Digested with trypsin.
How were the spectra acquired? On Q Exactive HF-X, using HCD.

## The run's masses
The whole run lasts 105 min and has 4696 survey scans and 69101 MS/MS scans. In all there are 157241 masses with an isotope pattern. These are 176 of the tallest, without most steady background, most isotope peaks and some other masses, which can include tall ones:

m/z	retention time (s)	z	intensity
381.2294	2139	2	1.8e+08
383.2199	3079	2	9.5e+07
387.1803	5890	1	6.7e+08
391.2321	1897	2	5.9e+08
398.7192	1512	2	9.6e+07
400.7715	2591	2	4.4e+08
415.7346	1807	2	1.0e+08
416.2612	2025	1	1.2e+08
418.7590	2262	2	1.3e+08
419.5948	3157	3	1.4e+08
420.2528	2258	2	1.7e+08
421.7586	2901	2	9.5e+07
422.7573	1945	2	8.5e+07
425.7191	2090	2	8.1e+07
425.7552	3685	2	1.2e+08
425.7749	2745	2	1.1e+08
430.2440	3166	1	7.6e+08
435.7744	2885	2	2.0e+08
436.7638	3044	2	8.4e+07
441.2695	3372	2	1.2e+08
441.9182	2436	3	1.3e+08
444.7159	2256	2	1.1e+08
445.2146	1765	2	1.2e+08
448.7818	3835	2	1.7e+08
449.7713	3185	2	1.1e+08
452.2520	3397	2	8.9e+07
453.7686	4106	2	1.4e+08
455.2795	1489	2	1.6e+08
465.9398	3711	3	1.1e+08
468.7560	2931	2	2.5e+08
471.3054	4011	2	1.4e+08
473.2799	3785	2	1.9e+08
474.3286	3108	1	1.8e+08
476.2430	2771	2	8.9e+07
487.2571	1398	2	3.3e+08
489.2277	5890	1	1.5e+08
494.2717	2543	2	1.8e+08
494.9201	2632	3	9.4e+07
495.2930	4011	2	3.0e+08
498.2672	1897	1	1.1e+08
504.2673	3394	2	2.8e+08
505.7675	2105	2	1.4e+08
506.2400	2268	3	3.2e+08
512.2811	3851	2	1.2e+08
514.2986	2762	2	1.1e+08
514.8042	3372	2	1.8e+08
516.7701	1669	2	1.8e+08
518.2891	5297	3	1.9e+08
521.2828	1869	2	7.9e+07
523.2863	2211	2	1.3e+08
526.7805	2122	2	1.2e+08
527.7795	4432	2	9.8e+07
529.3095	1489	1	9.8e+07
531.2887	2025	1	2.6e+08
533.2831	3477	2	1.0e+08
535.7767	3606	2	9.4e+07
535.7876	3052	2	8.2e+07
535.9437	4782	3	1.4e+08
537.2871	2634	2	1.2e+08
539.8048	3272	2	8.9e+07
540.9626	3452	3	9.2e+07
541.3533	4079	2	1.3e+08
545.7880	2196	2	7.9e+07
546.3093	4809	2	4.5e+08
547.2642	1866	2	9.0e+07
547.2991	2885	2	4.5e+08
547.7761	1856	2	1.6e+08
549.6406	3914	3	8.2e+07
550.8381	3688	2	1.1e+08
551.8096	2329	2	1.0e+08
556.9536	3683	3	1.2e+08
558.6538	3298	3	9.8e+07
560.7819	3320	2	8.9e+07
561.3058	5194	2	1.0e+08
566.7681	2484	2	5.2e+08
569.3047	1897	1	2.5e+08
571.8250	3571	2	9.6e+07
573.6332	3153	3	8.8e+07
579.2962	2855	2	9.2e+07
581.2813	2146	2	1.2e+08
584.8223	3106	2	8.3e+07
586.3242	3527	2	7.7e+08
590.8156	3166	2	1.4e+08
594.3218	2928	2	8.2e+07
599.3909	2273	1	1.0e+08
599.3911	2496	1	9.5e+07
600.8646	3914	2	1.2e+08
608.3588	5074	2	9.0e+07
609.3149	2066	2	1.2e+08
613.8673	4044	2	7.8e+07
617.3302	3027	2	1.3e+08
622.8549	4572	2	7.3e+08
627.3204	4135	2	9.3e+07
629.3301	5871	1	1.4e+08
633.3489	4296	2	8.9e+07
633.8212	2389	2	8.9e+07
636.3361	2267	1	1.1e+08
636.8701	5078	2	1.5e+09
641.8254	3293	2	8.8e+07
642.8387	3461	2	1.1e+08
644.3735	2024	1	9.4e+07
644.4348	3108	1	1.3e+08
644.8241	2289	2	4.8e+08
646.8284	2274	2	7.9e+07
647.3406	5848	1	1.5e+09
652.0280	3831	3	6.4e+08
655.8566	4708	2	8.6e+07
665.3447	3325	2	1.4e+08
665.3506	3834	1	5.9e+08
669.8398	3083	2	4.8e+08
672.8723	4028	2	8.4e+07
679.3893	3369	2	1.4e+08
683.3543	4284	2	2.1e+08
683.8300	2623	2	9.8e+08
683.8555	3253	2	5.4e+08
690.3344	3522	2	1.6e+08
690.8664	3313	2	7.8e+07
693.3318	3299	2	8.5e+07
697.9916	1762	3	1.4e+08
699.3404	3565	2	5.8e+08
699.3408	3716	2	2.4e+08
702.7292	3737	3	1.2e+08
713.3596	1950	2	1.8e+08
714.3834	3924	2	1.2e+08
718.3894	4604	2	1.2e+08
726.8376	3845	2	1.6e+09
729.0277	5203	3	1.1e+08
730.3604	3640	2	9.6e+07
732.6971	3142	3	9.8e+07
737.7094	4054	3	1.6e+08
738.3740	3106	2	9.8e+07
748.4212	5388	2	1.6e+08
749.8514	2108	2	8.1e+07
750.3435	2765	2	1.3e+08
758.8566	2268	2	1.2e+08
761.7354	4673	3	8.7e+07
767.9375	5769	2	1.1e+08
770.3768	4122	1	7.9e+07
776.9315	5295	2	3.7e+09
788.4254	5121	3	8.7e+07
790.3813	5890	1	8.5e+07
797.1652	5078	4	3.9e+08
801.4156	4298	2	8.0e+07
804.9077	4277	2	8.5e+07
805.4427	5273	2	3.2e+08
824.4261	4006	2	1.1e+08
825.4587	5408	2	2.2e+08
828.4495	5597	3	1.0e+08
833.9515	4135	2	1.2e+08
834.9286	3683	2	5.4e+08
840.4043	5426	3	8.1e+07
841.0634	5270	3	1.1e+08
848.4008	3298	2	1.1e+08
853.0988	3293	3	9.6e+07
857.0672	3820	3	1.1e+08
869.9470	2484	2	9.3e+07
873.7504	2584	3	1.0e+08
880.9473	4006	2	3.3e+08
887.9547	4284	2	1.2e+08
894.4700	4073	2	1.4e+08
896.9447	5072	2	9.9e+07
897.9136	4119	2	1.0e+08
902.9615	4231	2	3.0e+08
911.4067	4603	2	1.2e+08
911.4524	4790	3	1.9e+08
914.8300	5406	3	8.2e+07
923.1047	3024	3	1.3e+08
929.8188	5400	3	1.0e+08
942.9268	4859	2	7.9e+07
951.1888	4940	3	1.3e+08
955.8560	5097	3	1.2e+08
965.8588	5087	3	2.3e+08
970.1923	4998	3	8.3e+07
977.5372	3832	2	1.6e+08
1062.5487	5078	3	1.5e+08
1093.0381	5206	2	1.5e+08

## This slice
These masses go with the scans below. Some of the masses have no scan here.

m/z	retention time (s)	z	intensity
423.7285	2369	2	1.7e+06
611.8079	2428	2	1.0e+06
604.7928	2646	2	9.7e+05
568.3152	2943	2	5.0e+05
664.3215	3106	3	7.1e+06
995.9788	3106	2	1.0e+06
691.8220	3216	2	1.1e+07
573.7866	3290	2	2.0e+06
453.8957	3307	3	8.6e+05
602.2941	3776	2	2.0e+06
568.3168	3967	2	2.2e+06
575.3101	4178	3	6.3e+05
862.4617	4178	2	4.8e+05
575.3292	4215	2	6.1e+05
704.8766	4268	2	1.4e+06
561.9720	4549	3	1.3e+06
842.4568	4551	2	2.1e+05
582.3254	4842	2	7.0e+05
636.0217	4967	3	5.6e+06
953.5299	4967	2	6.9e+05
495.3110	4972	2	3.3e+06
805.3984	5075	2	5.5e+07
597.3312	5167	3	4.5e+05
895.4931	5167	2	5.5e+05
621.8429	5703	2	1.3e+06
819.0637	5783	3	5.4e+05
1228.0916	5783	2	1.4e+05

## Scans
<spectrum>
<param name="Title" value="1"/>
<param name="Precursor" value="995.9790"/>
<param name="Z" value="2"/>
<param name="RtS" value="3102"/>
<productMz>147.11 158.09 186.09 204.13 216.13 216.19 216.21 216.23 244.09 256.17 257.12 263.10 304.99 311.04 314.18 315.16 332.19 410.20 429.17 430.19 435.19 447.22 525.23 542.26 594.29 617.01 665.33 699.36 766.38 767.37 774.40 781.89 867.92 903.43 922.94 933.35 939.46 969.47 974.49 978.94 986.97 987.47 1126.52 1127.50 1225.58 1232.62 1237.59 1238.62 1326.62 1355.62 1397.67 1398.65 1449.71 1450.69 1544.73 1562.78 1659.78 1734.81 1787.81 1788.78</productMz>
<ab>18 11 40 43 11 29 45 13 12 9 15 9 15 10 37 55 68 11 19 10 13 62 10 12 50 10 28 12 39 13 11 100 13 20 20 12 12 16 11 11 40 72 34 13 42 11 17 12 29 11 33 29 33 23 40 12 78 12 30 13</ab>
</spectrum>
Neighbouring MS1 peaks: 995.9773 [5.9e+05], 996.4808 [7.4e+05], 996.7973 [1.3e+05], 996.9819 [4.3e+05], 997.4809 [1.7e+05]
Matched peaks:
147.11,y1
204.13,y2
332.19,y3
447.22,y4
594.29,y5
665.33,y6
766.38,y7
1449.71,y13
1562.78,y14
781.89,y14 2+
1734.81,y16
867.92,y16 2+
903.43,y17 2+
186.09,b2
257.12,b3
429.17,b5
542.26,b6
1126.52,b11
1225.58,b12
1326.62,b13
1397.67,b14
1544.73,b15
1659.78,b16
1787.81,b17
922.94,b18 2+
314.18,y3-H2O
315.16,y3-NH3
430.19,y4-NH3
525.23,b6-NH3
158.09,a2
986.97,parent-H2O 2+
987.47,parent-NH3 2+
244.09,int(DQ)
263.10,int(FD)
Peptide: NAAGDLPDRSEVTAFDQGK
Probability: 99%

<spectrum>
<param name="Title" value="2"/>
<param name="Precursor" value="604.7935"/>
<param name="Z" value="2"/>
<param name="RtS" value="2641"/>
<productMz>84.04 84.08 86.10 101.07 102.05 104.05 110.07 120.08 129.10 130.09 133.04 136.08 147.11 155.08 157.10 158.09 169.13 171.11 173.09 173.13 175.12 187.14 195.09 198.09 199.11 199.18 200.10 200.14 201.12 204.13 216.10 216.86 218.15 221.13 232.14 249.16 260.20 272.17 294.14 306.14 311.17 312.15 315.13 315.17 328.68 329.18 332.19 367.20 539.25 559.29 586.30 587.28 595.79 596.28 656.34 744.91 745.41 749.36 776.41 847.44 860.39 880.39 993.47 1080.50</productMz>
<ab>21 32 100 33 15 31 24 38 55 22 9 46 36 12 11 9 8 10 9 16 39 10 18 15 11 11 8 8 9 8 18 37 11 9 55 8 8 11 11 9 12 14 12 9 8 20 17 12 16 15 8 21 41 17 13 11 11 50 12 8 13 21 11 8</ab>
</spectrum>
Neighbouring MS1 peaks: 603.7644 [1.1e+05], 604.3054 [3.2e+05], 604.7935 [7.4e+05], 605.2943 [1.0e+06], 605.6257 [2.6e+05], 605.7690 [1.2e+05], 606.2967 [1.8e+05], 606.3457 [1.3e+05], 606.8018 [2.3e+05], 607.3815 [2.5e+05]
Matched peaks:
147.11,y1
218.15,y2
332.19,y3
749.36,y7
880.39,y8
993.47,y9
1080.50,y10
216.10,b2
329.18,b3
129.10,y1-H2O
130.09,y1-NH3
200.14,y2-H2O
201.12,y2-NH3
315.17,y3-NH3
198.09,b2-H2O
311.17,b3-H2O
312.15,b3-NH3
101.07,a1
595.79,parent-H2O 2+
596.28,parent-NH3 2+
84.04,Q-NH3 immonium
84.08,K-NH3 immonium
86.10,L/I immonium
104.05,M immonium
133.04,C(cam) immonium
Peptide: QSLMGC[Carbamidomethyl]SINAK
Probability: 99%

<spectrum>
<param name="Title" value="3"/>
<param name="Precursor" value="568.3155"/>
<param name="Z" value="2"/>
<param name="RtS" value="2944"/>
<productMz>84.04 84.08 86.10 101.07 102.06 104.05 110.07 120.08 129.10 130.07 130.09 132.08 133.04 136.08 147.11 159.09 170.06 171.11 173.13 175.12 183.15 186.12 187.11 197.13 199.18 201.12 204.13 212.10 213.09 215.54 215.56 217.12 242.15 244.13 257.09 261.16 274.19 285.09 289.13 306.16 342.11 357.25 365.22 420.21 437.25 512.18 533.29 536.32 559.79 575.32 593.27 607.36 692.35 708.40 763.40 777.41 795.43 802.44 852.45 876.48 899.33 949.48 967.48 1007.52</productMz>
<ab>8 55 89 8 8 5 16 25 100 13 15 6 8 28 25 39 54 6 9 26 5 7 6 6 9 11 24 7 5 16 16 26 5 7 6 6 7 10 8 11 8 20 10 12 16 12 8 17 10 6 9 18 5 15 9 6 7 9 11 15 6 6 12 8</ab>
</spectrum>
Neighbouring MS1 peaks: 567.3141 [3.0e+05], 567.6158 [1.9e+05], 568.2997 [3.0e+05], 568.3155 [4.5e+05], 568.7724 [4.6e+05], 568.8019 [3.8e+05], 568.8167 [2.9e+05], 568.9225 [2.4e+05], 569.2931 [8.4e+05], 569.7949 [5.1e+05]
Matched peaks:
147.11,y1
204.13,y2
420.21,y4
533.29,y5
763.40,y7
876.48,y8
1007.52,y9
129.10,y1-H2O
130.09,y1-NH3
186.12,y2-H2O
187.11,y2-NH3
84.08,K-NH3 immonium
86.10,L/I immonium
104.05,M immonium
Peptide: KMIMVITDGK
Probability: 99%

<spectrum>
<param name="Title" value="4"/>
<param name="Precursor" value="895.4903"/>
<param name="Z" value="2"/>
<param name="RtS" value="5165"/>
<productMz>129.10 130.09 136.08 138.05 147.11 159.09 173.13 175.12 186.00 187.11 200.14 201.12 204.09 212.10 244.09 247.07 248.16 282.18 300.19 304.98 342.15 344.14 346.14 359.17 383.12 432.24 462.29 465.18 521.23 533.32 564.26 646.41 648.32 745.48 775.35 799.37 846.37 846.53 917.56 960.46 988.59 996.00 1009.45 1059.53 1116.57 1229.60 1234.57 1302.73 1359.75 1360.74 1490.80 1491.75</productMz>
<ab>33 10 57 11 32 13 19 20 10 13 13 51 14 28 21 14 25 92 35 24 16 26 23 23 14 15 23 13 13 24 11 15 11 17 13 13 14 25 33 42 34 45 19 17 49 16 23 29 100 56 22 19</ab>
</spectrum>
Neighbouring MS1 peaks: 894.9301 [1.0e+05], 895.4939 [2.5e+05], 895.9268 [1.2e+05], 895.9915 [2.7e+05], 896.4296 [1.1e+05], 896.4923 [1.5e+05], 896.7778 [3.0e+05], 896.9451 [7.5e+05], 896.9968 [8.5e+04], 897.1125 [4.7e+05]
Matched peaks:
147.11,y1
248.16,y2
462.29,y4
533.32,y5
646.41,y6
745.48,y7
846.53,y8
917.56,y9
988.59,y10
1302.73,y13
1359.75,y14
1490.80,y15
201.12,b2
300.19,b3
129.10,y1-H2O
130.09,y1-NH3
282.18,b3-H2O
173.13,a2
187.11,int(SV)
244.09,int(GGE)
Peptide: ISVMGGEQAATVLATITK
Probability: 99%

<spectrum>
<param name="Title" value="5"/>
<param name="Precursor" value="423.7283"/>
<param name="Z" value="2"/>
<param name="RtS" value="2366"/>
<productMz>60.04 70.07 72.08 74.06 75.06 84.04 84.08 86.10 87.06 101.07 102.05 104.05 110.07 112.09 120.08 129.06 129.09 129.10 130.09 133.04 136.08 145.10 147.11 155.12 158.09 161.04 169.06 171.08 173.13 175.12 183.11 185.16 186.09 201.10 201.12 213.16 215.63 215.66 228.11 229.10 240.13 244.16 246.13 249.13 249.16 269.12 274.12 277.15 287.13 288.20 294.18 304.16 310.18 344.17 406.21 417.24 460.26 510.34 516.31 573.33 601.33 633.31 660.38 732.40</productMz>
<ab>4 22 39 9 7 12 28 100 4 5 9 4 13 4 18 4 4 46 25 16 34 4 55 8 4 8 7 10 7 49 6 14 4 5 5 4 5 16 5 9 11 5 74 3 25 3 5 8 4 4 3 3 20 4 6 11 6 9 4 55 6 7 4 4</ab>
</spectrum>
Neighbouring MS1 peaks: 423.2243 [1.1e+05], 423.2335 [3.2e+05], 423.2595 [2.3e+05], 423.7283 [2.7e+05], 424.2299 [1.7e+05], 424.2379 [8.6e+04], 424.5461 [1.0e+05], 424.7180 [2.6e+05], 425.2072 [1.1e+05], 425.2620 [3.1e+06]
Matched peaks:
175.12,y1
304.16,y2
417.24,y3
516.31,y4
573.33,y5
274.12,b2
158.09,y1-NH3
287.13,y2-NH3
133.04,a1
246.13,a2
72.08,V immonium
84.04,E-H2O immonium
86.10,L/I immonium
102.05,E immonium
112.09,R-NH3 immonium
Peptide: C[Carbamidomethyl]IGVIER
Probability: 99%

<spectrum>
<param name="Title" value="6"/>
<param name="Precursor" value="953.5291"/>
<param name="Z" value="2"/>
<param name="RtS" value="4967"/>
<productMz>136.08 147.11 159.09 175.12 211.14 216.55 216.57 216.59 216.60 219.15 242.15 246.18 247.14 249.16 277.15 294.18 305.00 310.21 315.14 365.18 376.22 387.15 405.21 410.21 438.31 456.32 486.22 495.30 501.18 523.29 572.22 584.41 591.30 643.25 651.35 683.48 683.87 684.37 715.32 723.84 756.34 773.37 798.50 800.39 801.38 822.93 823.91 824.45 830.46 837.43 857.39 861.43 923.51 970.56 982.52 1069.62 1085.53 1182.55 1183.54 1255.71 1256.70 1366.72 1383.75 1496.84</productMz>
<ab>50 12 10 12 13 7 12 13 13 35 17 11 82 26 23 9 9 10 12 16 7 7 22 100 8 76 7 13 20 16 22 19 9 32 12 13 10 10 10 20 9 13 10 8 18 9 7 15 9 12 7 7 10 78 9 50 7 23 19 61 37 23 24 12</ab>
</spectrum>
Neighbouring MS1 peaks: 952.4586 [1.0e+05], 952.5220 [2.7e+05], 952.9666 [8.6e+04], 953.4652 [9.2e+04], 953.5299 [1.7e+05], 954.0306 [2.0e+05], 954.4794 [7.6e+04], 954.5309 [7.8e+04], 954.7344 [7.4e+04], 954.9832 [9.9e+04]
Matched peaks:
147.11,y1
246.18,y2
456.32,y4
584.41,y5
683.48,y6
798.50,y7
970.56,y9
1069.62,y10
1255.71,y11
1383.75,y12
1496.84,y13
830.46,y14 2+
247.14,b2
410.21,b3
523.29,b4
651.35,b5
837.43,b6
438.31,y4-H2O
1366.72,y12-NH3
683.87,y12-NH3 2+
219.15,a2
495.30,a4
211.14,int(PL)
242.15,int(IQ)
249.16,int(YI-CO)
277.15,int(YI)
310.21,int(PLV)
315.14,int(QW)
376.22,int(VYI)
387.15,int(VGDN[Deamidated])
405.21,int(YIQ)
136.08,Y immonium
159.09,W immonium
684.37,y12-NH3 2+ isotope
Peptide: FVYIQWVGDN[Deamidated]VKPLVK
Probability: 99%

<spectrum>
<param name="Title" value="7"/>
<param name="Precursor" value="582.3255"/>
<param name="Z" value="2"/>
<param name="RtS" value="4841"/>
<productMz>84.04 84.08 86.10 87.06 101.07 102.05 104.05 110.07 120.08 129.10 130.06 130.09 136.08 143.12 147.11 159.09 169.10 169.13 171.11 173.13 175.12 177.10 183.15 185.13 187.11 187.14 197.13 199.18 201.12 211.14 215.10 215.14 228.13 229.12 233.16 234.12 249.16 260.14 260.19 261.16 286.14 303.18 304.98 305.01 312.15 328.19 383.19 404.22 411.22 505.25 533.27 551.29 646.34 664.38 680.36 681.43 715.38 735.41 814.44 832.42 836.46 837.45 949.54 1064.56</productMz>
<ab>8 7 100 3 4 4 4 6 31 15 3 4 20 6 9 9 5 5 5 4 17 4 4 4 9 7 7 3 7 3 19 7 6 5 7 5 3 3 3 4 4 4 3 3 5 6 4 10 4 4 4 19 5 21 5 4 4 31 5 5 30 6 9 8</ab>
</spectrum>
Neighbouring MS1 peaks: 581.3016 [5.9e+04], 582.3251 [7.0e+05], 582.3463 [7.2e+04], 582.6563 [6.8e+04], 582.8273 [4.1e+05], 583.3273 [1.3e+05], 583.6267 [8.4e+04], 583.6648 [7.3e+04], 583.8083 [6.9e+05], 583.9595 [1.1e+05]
Matched peaks:
175.12,y1
303.18,y2
404.22,y3
551.29,y4
664.38,y5
735.41,y6
836.46,y7
949.54,y8
1064.56,y9
215.10,b2
328.19,b3
411.22,b4-H2O
187.11,a2
185.13,int(AL)
187.14,int(LT-CO)
197.13,int(LT-H2O)
201.12,int(DL-CO)
215.14,int(LT)
229.12,int(DL)
233.16,int(LF-CO)
261.16,int(LF)
84.04,Q-NH3 immonium
86.10,L/I immonium
101.07,Q immonium
120.08,F immonium
Peptide: VDLTALFTQR
Probability: 99%

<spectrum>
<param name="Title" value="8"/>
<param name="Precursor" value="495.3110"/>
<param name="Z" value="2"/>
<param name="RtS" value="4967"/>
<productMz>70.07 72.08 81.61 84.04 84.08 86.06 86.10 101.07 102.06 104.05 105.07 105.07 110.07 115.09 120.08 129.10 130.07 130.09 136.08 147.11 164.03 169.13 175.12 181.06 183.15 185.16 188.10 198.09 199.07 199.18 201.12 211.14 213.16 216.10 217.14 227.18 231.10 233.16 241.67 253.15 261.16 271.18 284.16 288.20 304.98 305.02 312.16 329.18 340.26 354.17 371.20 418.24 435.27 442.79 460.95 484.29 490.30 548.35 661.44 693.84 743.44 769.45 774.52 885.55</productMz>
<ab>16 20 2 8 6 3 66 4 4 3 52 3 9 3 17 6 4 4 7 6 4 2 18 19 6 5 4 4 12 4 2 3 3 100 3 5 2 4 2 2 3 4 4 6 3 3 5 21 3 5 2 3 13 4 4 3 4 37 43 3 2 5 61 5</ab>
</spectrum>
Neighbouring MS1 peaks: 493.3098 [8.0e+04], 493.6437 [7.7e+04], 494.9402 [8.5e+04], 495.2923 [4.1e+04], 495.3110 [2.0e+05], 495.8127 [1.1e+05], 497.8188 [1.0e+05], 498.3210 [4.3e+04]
Matched peaks:
175.12,y1
288.20,y2
435.27,y3
548.35,y4
661.44,y5
774.52,y6
216.10,b2
329.18,b3
271.18,y2-NH3
418.24,y3-NH3
885.55,y7-NH3
198.09,b2-H2O
199.07,b2-NH3
312.16,b3-NH3
188.10,a2
199.18,int(LL-CO)
227.18,int(LL)
233.16,int(LF-CO)
261.16,int(LF)
340.26,int(LLL)
84.04,Q-NH3 immonium
86.10,L/I immonium
101.07,Q immonium
120.08,F immonium
Peptide: SQLLLFLR
Probability: 99%

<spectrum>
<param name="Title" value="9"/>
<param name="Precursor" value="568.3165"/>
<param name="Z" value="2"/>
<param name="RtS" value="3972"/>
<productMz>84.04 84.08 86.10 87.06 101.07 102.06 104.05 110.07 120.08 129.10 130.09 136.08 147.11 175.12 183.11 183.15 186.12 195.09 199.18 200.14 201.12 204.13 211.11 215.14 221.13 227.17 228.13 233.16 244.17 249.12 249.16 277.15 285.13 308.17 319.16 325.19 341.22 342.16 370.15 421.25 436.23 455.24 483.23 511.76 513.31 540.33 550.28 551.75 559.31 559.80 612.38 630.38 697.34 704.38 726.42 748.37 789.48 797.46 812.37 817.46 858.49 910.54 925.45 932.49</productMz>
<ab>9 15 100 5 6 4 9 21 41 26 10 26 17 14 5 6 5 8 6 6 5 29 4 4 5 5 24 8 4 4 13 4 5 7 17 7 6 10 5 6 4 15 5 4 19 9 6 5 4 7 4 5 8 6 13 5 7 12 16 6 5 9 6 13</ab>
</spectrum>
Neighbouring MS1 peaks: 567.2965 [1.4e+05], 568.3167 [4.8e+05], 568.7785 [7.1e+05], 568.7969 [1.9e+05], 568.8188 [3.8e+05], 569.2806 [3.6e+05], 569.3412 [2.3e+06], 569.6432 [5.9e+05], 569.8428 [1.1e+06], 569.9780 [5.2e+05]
Matched peaks:
147.11,y1
204.13,y2
319.16,y3
817.46,b7
932.49,b8
129.10,y1-H2O
130.09,y1-NH3
186.12,y2-H2O
308.17,y6-NH3 2+
559.31,parent-H2O 2+
559.80,parent-NH3 2+
84.08,K-NH3 immonium
86.10,L/I immonium
104.05,M immonium
Peptide: KMIMVITDGK
Probability: 90%

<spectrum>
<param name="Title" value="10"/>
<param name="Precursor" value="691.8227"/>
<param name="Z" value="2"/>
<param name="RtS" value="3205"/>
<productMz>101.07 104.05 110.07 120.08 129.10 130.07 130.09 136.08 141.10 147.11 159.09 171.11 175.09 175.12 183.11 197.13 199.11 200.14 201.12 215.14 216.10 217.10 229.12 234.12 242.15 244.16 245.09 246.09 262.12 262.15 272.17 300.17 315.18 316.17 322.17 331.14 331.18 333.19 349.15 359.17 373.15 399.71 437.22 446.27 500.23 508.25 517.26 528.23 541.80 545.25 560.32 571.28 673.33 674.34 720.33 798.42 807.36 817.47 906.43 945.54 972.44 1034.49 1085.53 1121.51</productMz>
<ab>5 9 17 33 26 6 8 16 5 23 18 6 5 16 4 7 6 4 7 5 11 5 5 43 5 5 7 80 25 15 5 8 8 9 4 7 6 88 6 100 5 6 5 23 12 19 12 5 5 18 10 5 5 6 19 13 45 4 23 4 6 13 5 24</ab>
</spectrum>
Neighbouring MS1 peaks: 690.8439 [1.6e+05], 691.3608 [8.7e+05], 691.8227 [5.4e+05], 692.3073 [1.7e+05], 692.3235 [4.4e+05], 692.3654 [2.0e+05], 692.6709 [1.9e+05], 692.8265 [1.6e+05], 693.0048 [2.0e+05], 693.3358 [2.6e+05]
Matched peaks:
175.12,y1
508.25,y4
720.33,y6
807.36,y7
906.43,y8
1034.49,y9
1121.51,y10
262.12,b2
349.15,b3
245.09,b2-NH3
331.14,b3-H2O
234.12,a2
101.07,Q immonium
120.08,F immonium
Peptide: NFSQVSPDFGER
Probability: 99%

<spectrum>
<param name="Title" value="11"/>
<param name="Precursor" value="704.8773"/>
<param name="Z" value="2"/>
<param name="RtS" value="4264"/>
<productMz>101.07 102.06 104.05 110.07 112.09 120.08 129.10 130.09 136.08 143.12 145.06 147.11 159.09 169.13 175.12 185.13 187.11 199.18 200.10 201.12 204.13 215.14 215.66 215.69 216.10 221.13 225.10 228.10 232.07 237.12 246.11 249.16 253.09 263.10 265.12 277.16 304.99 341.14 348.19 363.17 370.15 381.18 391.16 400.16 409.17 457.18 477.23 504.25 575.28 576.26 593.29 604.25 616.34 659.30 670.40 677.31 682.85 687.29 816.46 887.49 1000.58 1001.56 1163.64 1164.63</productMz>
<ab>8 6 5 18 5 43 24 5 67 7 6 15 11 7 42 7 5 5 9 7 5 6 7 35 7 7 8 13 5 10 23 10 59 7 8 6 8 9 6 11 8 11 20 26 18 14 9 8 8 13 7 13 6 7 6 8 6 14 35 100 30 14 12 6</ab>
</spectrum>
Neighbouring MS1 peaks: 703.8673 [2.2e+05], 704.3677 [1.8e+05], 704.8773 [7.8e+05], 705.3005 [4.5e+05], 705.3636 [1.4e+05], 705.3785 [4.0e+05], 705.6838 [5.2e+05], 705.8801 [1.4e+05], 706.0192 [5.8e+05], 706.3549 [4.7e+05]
Matched peaks:
175.12,y1
616.34,y5
816.46,y7
887.49,y8
1000.58,y9
1163.64,y10
145.06,b2
246.11,b3
409.17,b4
593.29,b6
228.10,b3-H2O
391.16,b4-H2O
504.25,b5-H2O
575.28,b6-H2O
381.18,a4
185.13,int(IA)
201.12,int(IS)
237.12,int(TY-CO)
249.16,int(YI-CO)
265.12,int(TY)
277.16,int(YI)
112.09,R-NH3 immonium
136.08,Y immonium
Peptide: SGTYIAISNLVDR
Probability: 99%

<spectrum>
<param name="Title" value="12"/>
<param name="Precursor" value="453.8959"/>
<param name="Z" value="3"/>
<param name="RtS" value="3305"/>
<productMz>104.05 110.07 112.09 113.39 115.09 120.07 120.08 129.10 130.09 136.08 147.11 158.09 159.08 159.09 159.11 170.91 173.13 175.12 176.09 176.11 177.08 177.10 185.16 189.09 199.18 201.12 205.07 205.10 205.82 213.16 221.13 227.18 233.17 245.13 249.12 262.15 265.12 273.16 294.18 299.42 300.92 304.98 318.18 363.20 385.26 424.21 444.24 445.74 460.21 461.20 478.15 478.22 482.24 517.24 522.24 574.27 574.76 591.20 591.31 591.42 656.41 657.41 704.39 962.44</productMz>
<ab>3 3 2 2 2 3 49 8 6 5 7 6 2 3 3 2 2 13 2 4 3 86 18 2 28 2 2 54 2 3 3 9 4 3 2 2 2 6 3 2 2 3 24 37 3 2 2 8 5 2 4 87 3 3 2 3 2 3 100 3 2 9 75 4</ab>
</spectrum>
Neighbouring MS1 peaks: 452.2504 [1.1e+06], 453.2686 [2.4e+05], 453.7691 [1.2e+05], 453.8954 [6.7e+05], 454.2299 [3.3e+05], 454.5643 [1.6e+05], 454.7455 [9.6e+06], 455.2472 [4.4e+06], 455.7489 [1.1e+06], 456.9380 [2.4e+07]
Matched peaks:
147.11,y1
294.18,y2
482.24,y4
424.21,y7 2+
962.44,y8
517.24,y9 2+
574.27,y10 2+
213.16,b2
129.10,y1-H2O
130.09,y1-NH3
185.16,a2
104.05,M immonium
110.07,H immonium
120.08,F immonium
Peptide: LVNADN[Deamidated]HLGMFK
Probability: 80%

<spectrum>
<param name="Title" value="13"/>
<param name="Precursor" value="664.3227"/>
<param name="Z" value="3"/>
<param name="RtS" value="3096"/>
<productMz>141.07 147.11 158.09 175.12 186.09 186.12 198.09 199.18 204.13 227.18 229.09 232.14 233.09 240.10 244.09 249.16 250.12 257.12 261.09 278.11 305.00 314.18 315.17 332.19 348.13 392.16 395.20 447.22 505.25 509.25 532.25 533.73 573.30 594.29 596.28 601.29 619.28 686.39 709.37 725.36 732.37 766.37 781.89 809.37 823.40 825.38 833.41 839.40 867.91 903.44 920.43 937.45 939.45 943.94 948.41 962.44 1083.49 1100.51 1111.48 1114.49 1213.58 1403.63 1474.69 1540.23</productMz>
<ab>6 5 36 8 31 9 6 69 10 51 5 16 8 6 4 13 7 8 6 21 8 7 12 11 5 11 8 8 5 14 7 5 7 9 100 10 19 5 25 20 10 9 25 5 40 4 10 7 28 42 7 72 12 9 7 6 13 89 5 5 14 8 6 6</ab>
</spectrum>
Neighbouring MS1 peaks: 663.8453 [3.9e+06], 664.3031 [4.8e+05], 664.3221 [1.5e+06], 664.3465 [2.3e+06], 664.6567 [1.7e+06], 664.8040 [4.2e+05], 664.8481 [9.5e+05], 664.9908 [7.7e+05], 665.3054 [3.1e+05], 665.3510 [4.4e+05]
Same neutral mass as scan 1, in a different charge state and at about the same time. The peaks in common include scan 1's y2, y3, y4, y5, y7, y14 2+, y16 2+ and y17 2+.
Matched peaks:
147.11,y1
204.13,y2
332.19,y3
447.22,y4
594.29,y5
766.37,y7
725.36,y13 2+
781.89,y14 2+
839.40,y15 2+
867.91,y16 2+
903.44,y17 2+
186.09,b2
257.12,b3
186.12,y2-H2O
314.18,y3-H2O
315.17,y3-NH3
240.10,b3-NH3
158.09,a2
244.09,int(AGD)
Peptide: NAAGDLPDRSEVTAFDQGK
Probability: 99%

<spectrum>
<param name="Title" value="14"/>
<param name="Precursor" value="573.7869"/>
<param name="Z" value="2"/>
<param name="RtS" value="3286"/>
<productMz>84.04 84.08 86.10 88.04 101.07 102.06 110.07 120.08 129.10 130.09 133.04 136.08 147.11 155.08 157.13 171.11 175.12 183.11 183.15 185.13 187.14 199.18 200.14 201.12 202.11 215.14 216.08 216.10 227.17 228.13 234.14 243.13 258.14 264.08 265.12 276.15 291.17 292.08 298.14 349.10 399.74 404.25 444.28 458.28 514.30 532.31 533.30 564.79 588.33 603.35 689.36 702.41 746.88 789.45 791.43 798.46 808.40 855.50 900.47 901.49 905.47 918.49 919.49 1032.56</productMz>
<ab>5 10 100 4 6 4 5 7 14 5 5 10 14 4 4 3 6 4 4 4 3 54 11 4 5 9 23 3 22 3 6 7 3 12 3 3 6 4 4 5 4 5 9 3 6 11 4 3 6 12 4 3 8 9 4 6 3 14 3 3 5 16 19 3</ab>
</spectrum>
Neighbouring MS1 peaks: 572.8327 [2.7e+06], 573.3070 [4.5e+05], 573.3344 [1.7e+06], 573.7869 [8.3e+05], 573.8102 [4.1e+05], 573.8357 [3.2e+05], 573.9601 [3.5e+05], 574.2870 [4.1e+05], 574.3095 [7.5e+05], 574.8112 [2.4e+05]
Matched peaks:
147.11,y1
234.14,y2
444.28,y4
588.33,y6
798.46,y8
399.74,y8 2+
855.50,y9
292.08,b2
349.10,b3
129.10,y1-H2O
130.09,y1-NH3
133.04,a1
264.08,a2
564.79,parent-H2O 2+
258.14,int(LGS)
84.08,K-NH3 immonium
86.10,L/I immonium
Peptide: C[Carbamidomethyl]MGPLGSPLSK
Probability: 99%

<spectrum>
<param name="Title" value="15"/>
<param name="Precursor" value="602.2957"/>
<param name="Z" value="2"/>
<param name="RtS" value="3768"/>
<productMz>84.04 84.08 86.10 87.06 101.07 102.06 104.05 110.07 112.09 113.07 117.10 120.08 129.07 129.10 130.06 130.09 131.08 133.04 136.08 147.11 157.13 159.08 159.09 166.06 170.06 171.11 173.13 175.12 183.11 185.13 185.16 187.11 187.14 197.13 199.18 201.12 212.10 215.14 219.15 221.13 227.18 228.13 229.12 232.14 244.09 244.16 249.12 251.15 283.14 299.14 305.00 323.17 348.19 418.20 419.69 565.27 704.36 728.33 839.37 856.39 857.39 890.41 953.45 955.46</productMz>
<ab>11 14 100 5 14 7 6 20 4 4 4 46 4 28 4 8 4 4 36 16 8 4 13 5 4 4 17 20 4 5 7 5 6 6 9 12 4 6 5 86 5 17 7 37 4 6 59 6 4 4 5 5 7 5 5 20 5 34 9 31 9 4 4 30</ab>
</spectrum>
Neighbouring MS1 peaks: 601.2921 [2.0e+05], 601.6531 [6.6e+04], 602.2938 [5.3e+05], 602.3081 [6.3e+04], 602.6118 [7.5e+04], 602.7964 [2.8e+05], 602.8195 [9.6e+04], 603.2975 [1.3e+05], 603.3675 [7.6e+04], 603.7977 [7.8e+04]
Matched peaks:
175.12,y1
232.14,y2
418.20,y4
565.27,y5
728.33,y6
856.39,y7
955.46,y8
249.12,b2
348.19,b3
839.37,y7-NH3
419.69,y7-H2O 2+
221.13,a2
228.13,int(VQ)
244.09,int(ADG)
84.04,Q-NH3 immonium
101.07,Q immonium
112.09,R-NH3 immonium
120.08,F immonium
136.08,Y immonium
Peptide: TFVQYFADGR
Probability: 99%

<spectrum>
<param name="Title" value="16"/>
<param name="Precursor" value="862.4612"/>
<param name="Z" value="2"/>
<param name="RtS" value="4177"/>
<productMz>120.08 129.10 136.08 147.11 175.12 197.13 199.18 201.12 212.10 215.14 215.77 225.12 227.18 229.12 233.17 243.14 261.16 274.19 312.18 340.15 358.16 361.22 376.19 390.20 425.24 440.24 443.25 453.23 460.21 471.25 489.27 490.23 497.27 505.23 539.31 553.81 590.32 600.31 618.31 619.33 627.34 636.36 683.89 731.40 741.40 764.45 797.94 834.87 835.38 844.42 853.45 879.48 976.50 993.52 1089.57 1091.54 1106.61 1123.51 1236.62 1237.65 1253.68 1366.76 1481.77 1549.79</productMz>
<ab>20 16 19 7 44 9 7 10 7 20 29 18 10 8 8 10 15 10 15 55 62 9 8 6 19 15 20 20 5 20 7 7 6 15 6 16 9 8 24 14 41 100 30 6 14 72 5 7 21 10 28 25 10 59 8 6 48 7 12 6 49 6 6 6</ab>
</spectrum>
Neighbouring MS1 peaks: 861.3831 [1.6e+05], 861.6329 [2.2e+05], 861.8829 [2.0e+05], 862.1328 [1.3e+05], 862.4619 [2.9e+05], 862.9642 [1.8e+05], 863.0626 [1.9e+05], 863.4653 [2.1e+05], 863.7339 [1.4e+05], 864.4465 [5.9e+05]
Matched peaks:
175.12,y1
312.18,y2
440.24,y3
539.31,y4
636.36,y5
764.45,y6
879.48,y7
993.52,y8
497.27,y8 2+
1106.61,y9
553.81,y9 2+
1253.68,y10
627.34,y10 2+
1366.76,y11
683.89,y11 2+
1481.77,y12
741.40,y12 2+
797.94,y13 2+
243.14,b2
358.16,b3
471.25,b4
618.31,b5
731.40,b6
1549.79,b13
619.33,y5-NH3
976.50,y8-NH3
1089.57,y9-NH3
225.12,b2-H2O
340.15,b3-H2O
453.23,b4-H2O
600.31,b5-H2O
215.14,a2
443.25,a4
590.32,a5
853.45,parent-H2O 2+
197.13,int(PV)
201.12,int(LD-CO)
229.12,int(LD)
233.17,int(IF-CO)
261.16,int(IF)
376.19,int(DIF)
489.27,int(LDIF)
490.23,int(FLND)
120.08,F immonium
Peptide: ELDIFLNDKPVQHR
Probability: 99%

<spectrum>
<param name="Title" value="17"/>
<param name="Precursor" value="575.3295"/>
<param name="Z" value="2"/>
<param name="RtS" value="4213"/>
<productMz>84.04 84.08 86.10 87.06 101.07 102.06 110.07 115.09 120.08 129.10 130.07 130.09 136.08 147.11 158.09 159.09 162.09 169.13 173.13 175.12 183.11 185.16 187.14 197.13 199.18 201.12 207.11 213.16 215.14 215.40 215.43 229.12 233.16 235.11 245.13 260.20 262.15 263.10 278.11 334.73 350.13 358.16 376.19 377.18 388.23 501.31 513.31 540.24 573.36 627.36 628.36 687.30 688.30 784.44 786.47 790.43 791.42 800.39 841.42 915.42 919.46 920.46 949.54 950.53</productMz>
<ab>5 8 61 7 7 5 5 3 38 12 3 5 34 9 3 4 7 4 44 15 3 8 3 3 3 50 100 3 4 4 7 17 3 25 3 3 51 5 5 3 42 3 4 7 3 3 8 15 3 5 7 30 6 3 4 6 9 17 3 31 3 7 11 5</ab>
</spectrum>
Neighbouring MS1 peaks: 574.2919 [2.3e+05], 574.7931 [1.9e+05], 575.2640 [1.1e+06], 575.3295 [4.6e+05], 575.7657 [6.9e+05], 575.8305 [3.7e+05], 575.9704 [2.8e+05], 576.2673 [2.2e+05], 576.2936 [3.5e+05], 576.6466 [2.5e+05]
Matched peaks:
147.11,y1
573.36,y5
786.47,y7
949.54,y8
201.12,b2
129.10,y1-H2O
130.09,y1-NH3
183.11,b2-H2O
173.13,a2
377.18,int(VYN)
84.04,E-H2O immonium
84.08,K-NH3 immonium
86.10,L/I immonium
87.06,N immonium
102.06,E immonium
136.08,Y immonium
Peptide: TVYNVLELAK
Probability: 90%

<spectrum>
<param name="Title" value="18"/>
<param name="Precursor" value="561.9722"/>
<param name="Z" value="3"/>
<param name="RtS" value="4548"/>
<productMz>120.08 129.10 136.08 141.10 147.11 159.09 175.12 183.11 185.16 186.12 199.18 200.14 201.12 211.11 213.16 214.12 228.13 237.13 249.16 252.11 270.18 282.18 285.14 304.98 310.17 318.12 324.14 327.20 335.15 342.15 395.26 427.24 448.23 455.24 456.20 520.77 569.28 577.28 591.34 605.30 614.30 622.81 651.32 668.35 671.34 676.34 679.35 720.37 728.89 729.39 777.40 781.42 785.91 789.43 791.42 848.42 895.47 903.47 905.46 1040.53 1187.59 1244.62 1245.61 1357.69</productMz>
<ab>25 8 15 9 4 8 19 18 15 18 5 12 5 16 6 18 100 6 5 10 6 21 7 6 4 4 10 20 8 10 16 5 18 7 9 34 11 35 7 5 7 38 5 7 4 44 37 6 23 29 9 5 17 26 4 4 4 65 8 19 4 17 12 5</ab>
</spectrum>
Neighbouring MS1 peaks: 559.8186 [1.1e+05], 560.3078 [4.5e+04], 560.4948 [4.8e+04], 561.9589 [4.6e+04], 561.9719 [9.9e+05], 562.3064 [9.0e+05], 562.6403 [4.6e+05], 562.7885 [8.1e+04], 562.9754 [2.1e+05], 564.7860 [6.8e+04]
Matched peaks:
175.12,y1
335.15,y2
448.23,y3
577.28,y4
676.34,y5
789.43,y6
903.47,y7
1040.53,y8
520.77,y8 2+
1187.59,y9
1244.62,y10
622.81,y10 2+
1357.69,y11
679.35,y11 2+
728.89,y12 2+
785.91,y13 2+
228.13,b2
327.20,b3
781.42,b7
895.47,b8
318.12,y2-NH3
614.30,y10-NH3 2+
720.37,y12-NH3 2+
777.40,y13-NH3 2+
211.11,b2-NH3
310.17,b3-NH3
200.14,a2
185.16,int(VI-CO)
186.12,int(NV-CO)
213.16,int(VI)
214.12,int(NV)
252.11,int(HN)
270.18,int(VIG)
285.14,int(FH)
342.15,int(GFH)
455.24,int(IGFH)
456.20,int(GFHN)
120.08,F immonium
729.39,y12 2+ isotope
Peptide: INVIGFHNIVELC[Carbamidomethyl]R
Probability: 99%

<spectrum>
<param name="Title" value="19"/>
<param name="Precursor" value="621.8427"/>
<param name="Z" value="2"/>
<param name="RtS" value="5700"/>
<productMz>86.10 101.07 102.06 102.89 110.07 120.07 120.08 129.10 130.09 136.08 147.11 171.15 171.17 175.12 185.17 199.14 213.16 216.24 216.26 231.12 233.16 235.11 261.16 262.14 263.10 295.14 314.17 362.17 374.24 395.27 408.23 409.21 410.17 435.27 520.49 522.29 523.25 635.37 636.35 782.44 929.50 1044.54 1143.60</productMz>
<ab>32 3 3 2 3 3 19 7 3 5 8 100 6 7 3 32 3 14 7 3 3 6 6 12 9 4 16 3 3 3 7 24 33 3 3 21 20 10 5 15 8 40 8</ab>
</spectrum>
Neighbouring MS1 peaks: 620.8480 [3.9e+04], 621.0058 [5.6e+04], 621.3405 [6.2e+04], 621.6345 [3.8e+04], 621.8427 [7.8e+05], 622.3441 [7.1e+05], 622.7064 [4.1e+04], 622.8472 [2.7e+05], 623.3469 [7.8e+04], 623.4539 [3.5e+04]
Matched peaks:
147.11,y1
262.14,y2
409.21,y3
522.29,y4
635.37,y5
782.44,y6
929.50,y7
1044.54,y8
1143.60,y9
199.14,b2
314.17,b3
129.10,y1-H2O
130.09,y1-NH3
171.15,a2
233.16,int(FI-CO)
235.11,int(DF-CO)
261.16,int(FI)
263.10,int(DF)
295.14,int(FF)
374.24,int(FII)
408.23,int(FFI)
410.17,int(DFF)
523.25,int(DFFI)
86.10,L/I immonium
120.08,F immonium
Peptide: VVDFFIIFDK
Probability: 99%

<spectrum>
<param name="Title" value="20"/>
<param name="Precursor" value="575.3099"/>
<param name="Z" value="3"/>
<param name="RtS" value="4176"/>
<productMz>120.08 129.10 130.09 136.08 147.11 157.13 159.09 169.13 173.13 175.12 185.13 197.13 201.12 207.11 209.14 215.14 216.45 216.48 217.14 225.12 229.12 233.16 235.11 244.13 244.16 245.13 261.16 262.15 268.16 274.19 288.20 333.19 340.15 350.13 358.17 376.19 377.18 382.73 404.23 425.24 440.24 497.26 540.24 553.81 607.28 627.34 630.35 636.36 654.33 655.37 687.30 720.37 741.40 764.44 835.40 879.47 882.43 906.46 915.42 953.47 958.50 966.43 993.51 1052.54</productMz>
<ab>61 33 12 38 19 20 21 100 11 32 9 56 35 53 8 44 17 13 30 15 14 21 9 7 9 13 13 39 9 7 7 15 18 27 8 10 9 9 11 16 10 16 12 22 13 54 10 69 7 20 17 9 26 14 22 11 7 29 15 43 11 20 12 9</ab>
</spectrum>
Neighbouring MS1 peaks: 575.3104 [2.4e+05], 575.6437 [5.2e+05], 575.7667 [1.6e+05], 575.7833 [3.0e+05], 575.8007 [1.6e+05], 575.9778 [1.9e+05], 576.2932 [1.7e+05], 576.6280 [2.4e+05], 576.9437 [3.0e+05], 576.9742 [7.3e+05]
The same neutral mass as scan 16, at another charge and at about the same time. Recurring here: that scan's y5, y6, y7, y8, y8 2+, y9 2+, y10 2+ and y12 2+.
Matched peaks:
175.12,y1
440.24,y3
636.36,y5
764.44,y6
382.73,y6 2+
879.47,y7
993.51,y8
497.26,y8 2+
553.81,y9 2+
627.34,y10 2+
741.40,y12 2+
358.17,b3
225.12,b2-H2O
340.15,b3-H2O
215.14,a2
376.19,int(DIF)
120.08,F immonium
Peptide: ELDIFLNDKPVQHR
Probability: 99%

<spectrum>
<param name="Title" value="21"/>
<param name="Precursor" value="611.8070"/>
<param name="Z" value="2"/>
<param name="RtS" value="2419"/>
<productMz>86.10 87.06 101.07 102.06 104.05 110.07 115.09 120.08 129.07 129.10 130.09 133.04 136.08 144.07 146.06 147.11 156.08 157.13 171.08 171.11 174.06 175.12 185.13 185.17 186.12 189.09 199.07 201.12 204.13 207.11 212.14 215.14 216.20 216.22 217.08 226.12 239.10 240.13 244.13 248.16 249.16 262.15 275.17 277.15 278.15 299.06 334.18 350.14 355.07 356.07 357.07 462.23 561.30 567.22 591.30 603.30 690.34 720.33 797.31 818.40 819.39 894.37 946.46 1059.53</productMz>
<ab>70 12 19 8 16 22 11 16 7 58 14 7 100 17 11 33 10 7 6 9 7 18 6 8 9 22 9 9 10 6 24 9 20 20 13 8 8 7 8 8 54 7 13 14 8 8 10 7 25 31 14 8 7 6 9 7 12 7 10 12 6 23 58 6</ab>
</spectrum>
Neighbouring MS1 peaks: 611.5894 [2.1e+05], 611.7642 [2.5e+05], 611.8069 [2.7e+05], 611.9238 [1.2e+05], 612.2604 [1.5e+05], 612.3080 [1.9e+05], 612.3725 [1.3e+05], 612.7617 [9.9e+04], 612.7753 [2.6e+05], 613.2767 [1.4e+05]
Matched peaks:
175.12,y1
262.15,y2
462.23,y4
561.30,y5
690.34,y6
818.40,y7
946.46,y9
277.15,b2
334.18,b3
249.16,a2
86.10,L/I immonium
101.07,Q immonium
102.06,E immonium
136.08,Y immonium
Peptide: YLGAQEVAESR
Probability: 99%

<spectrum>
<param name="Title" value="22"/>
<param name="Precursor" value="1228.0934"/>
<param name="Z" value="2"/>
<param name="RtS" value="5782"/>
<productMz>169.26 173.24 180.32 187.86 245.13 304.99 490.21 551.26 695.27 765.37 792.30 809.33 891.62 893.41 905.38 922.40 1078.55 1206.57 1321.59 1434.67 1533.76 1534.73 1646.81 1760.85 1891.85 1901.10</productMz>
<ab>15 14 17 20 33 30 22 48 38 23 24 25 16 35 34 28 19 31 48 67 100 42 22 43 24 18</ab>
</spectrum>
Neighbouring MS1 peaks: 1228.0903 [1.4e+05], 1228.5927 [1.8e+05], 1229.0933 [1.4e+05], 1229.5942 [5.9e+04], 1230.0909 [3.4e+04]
Matched peaks:
551.26,y5
893.41,y8
1206.57,y11
1321.59,y12
1434.67,y13
1533.76,y14
1646.81,y15
1760.85,y16
695.27,b6
809.33,b7
922.40,b8
792.30,b7-NH3
905.38,b8-NH3
245.13,int(PF)
490.21,int(PFMN)
Peptide: GFDPFMNIVLDEAIENVSTSEK
Probability: 90%

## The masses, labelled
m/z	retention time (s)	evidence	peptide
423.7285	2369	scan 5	C[Carbamidomethyl]IGVIER
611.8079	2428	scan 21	YLGAQEVAESR
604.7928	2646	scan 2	QSLMGC[Carbamidomethyl]SINAK
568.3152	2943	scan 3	KMIMVITDGK
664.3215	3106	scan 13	NAAGDLPDRSEVTAFDQGK
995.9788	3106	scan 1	NAAGDLPDRSEVTAFDQGK
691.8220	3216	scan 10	NFSQVSPDFGER
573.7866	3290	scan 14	C[Carbamidomethyl]MGPLGSPLSK
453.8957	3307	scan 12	LVNADN[Deamidated]HLGMFK (uncertain)
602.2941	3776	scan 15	TFVQYFADGR
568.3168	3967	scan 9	KMIMVITDGK
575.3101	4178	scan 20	ELDIFLNDKPVQHR
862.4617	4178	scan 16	ELDIFLNDKPVQHR
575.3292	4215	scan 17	TVYNVLELAK
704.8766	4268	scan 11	SGTYIAISNLVDR
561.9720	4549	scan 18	INVIGFHNIVELC[Carbamidomethyl]R
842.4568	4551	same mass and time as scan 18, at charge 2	INVIGFHNIVELC[Carbamidomethyl]R
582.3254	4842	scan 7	VDLTALFTQR
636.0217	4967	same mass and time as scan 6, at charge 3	FVYIQWVGDN[Deamidated]VKPLVK
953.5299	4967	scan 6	FVYIQWVGDN[Deamidated]VKPLVK
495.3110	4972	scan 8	SQLLLFLR
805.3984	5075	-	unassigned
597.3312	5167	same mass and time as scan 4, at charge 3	ISVMGGEQAATVLATITK
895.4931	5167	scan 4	ISVMGGEQAATVLATITK
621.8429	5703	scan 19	VVDFFIIFDK
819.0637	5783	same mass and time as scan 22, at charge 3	GFDPFMNIVLDEAIENVSTSEK
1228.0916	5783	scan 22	GFDPFMNIVLDEAIENVSTSEK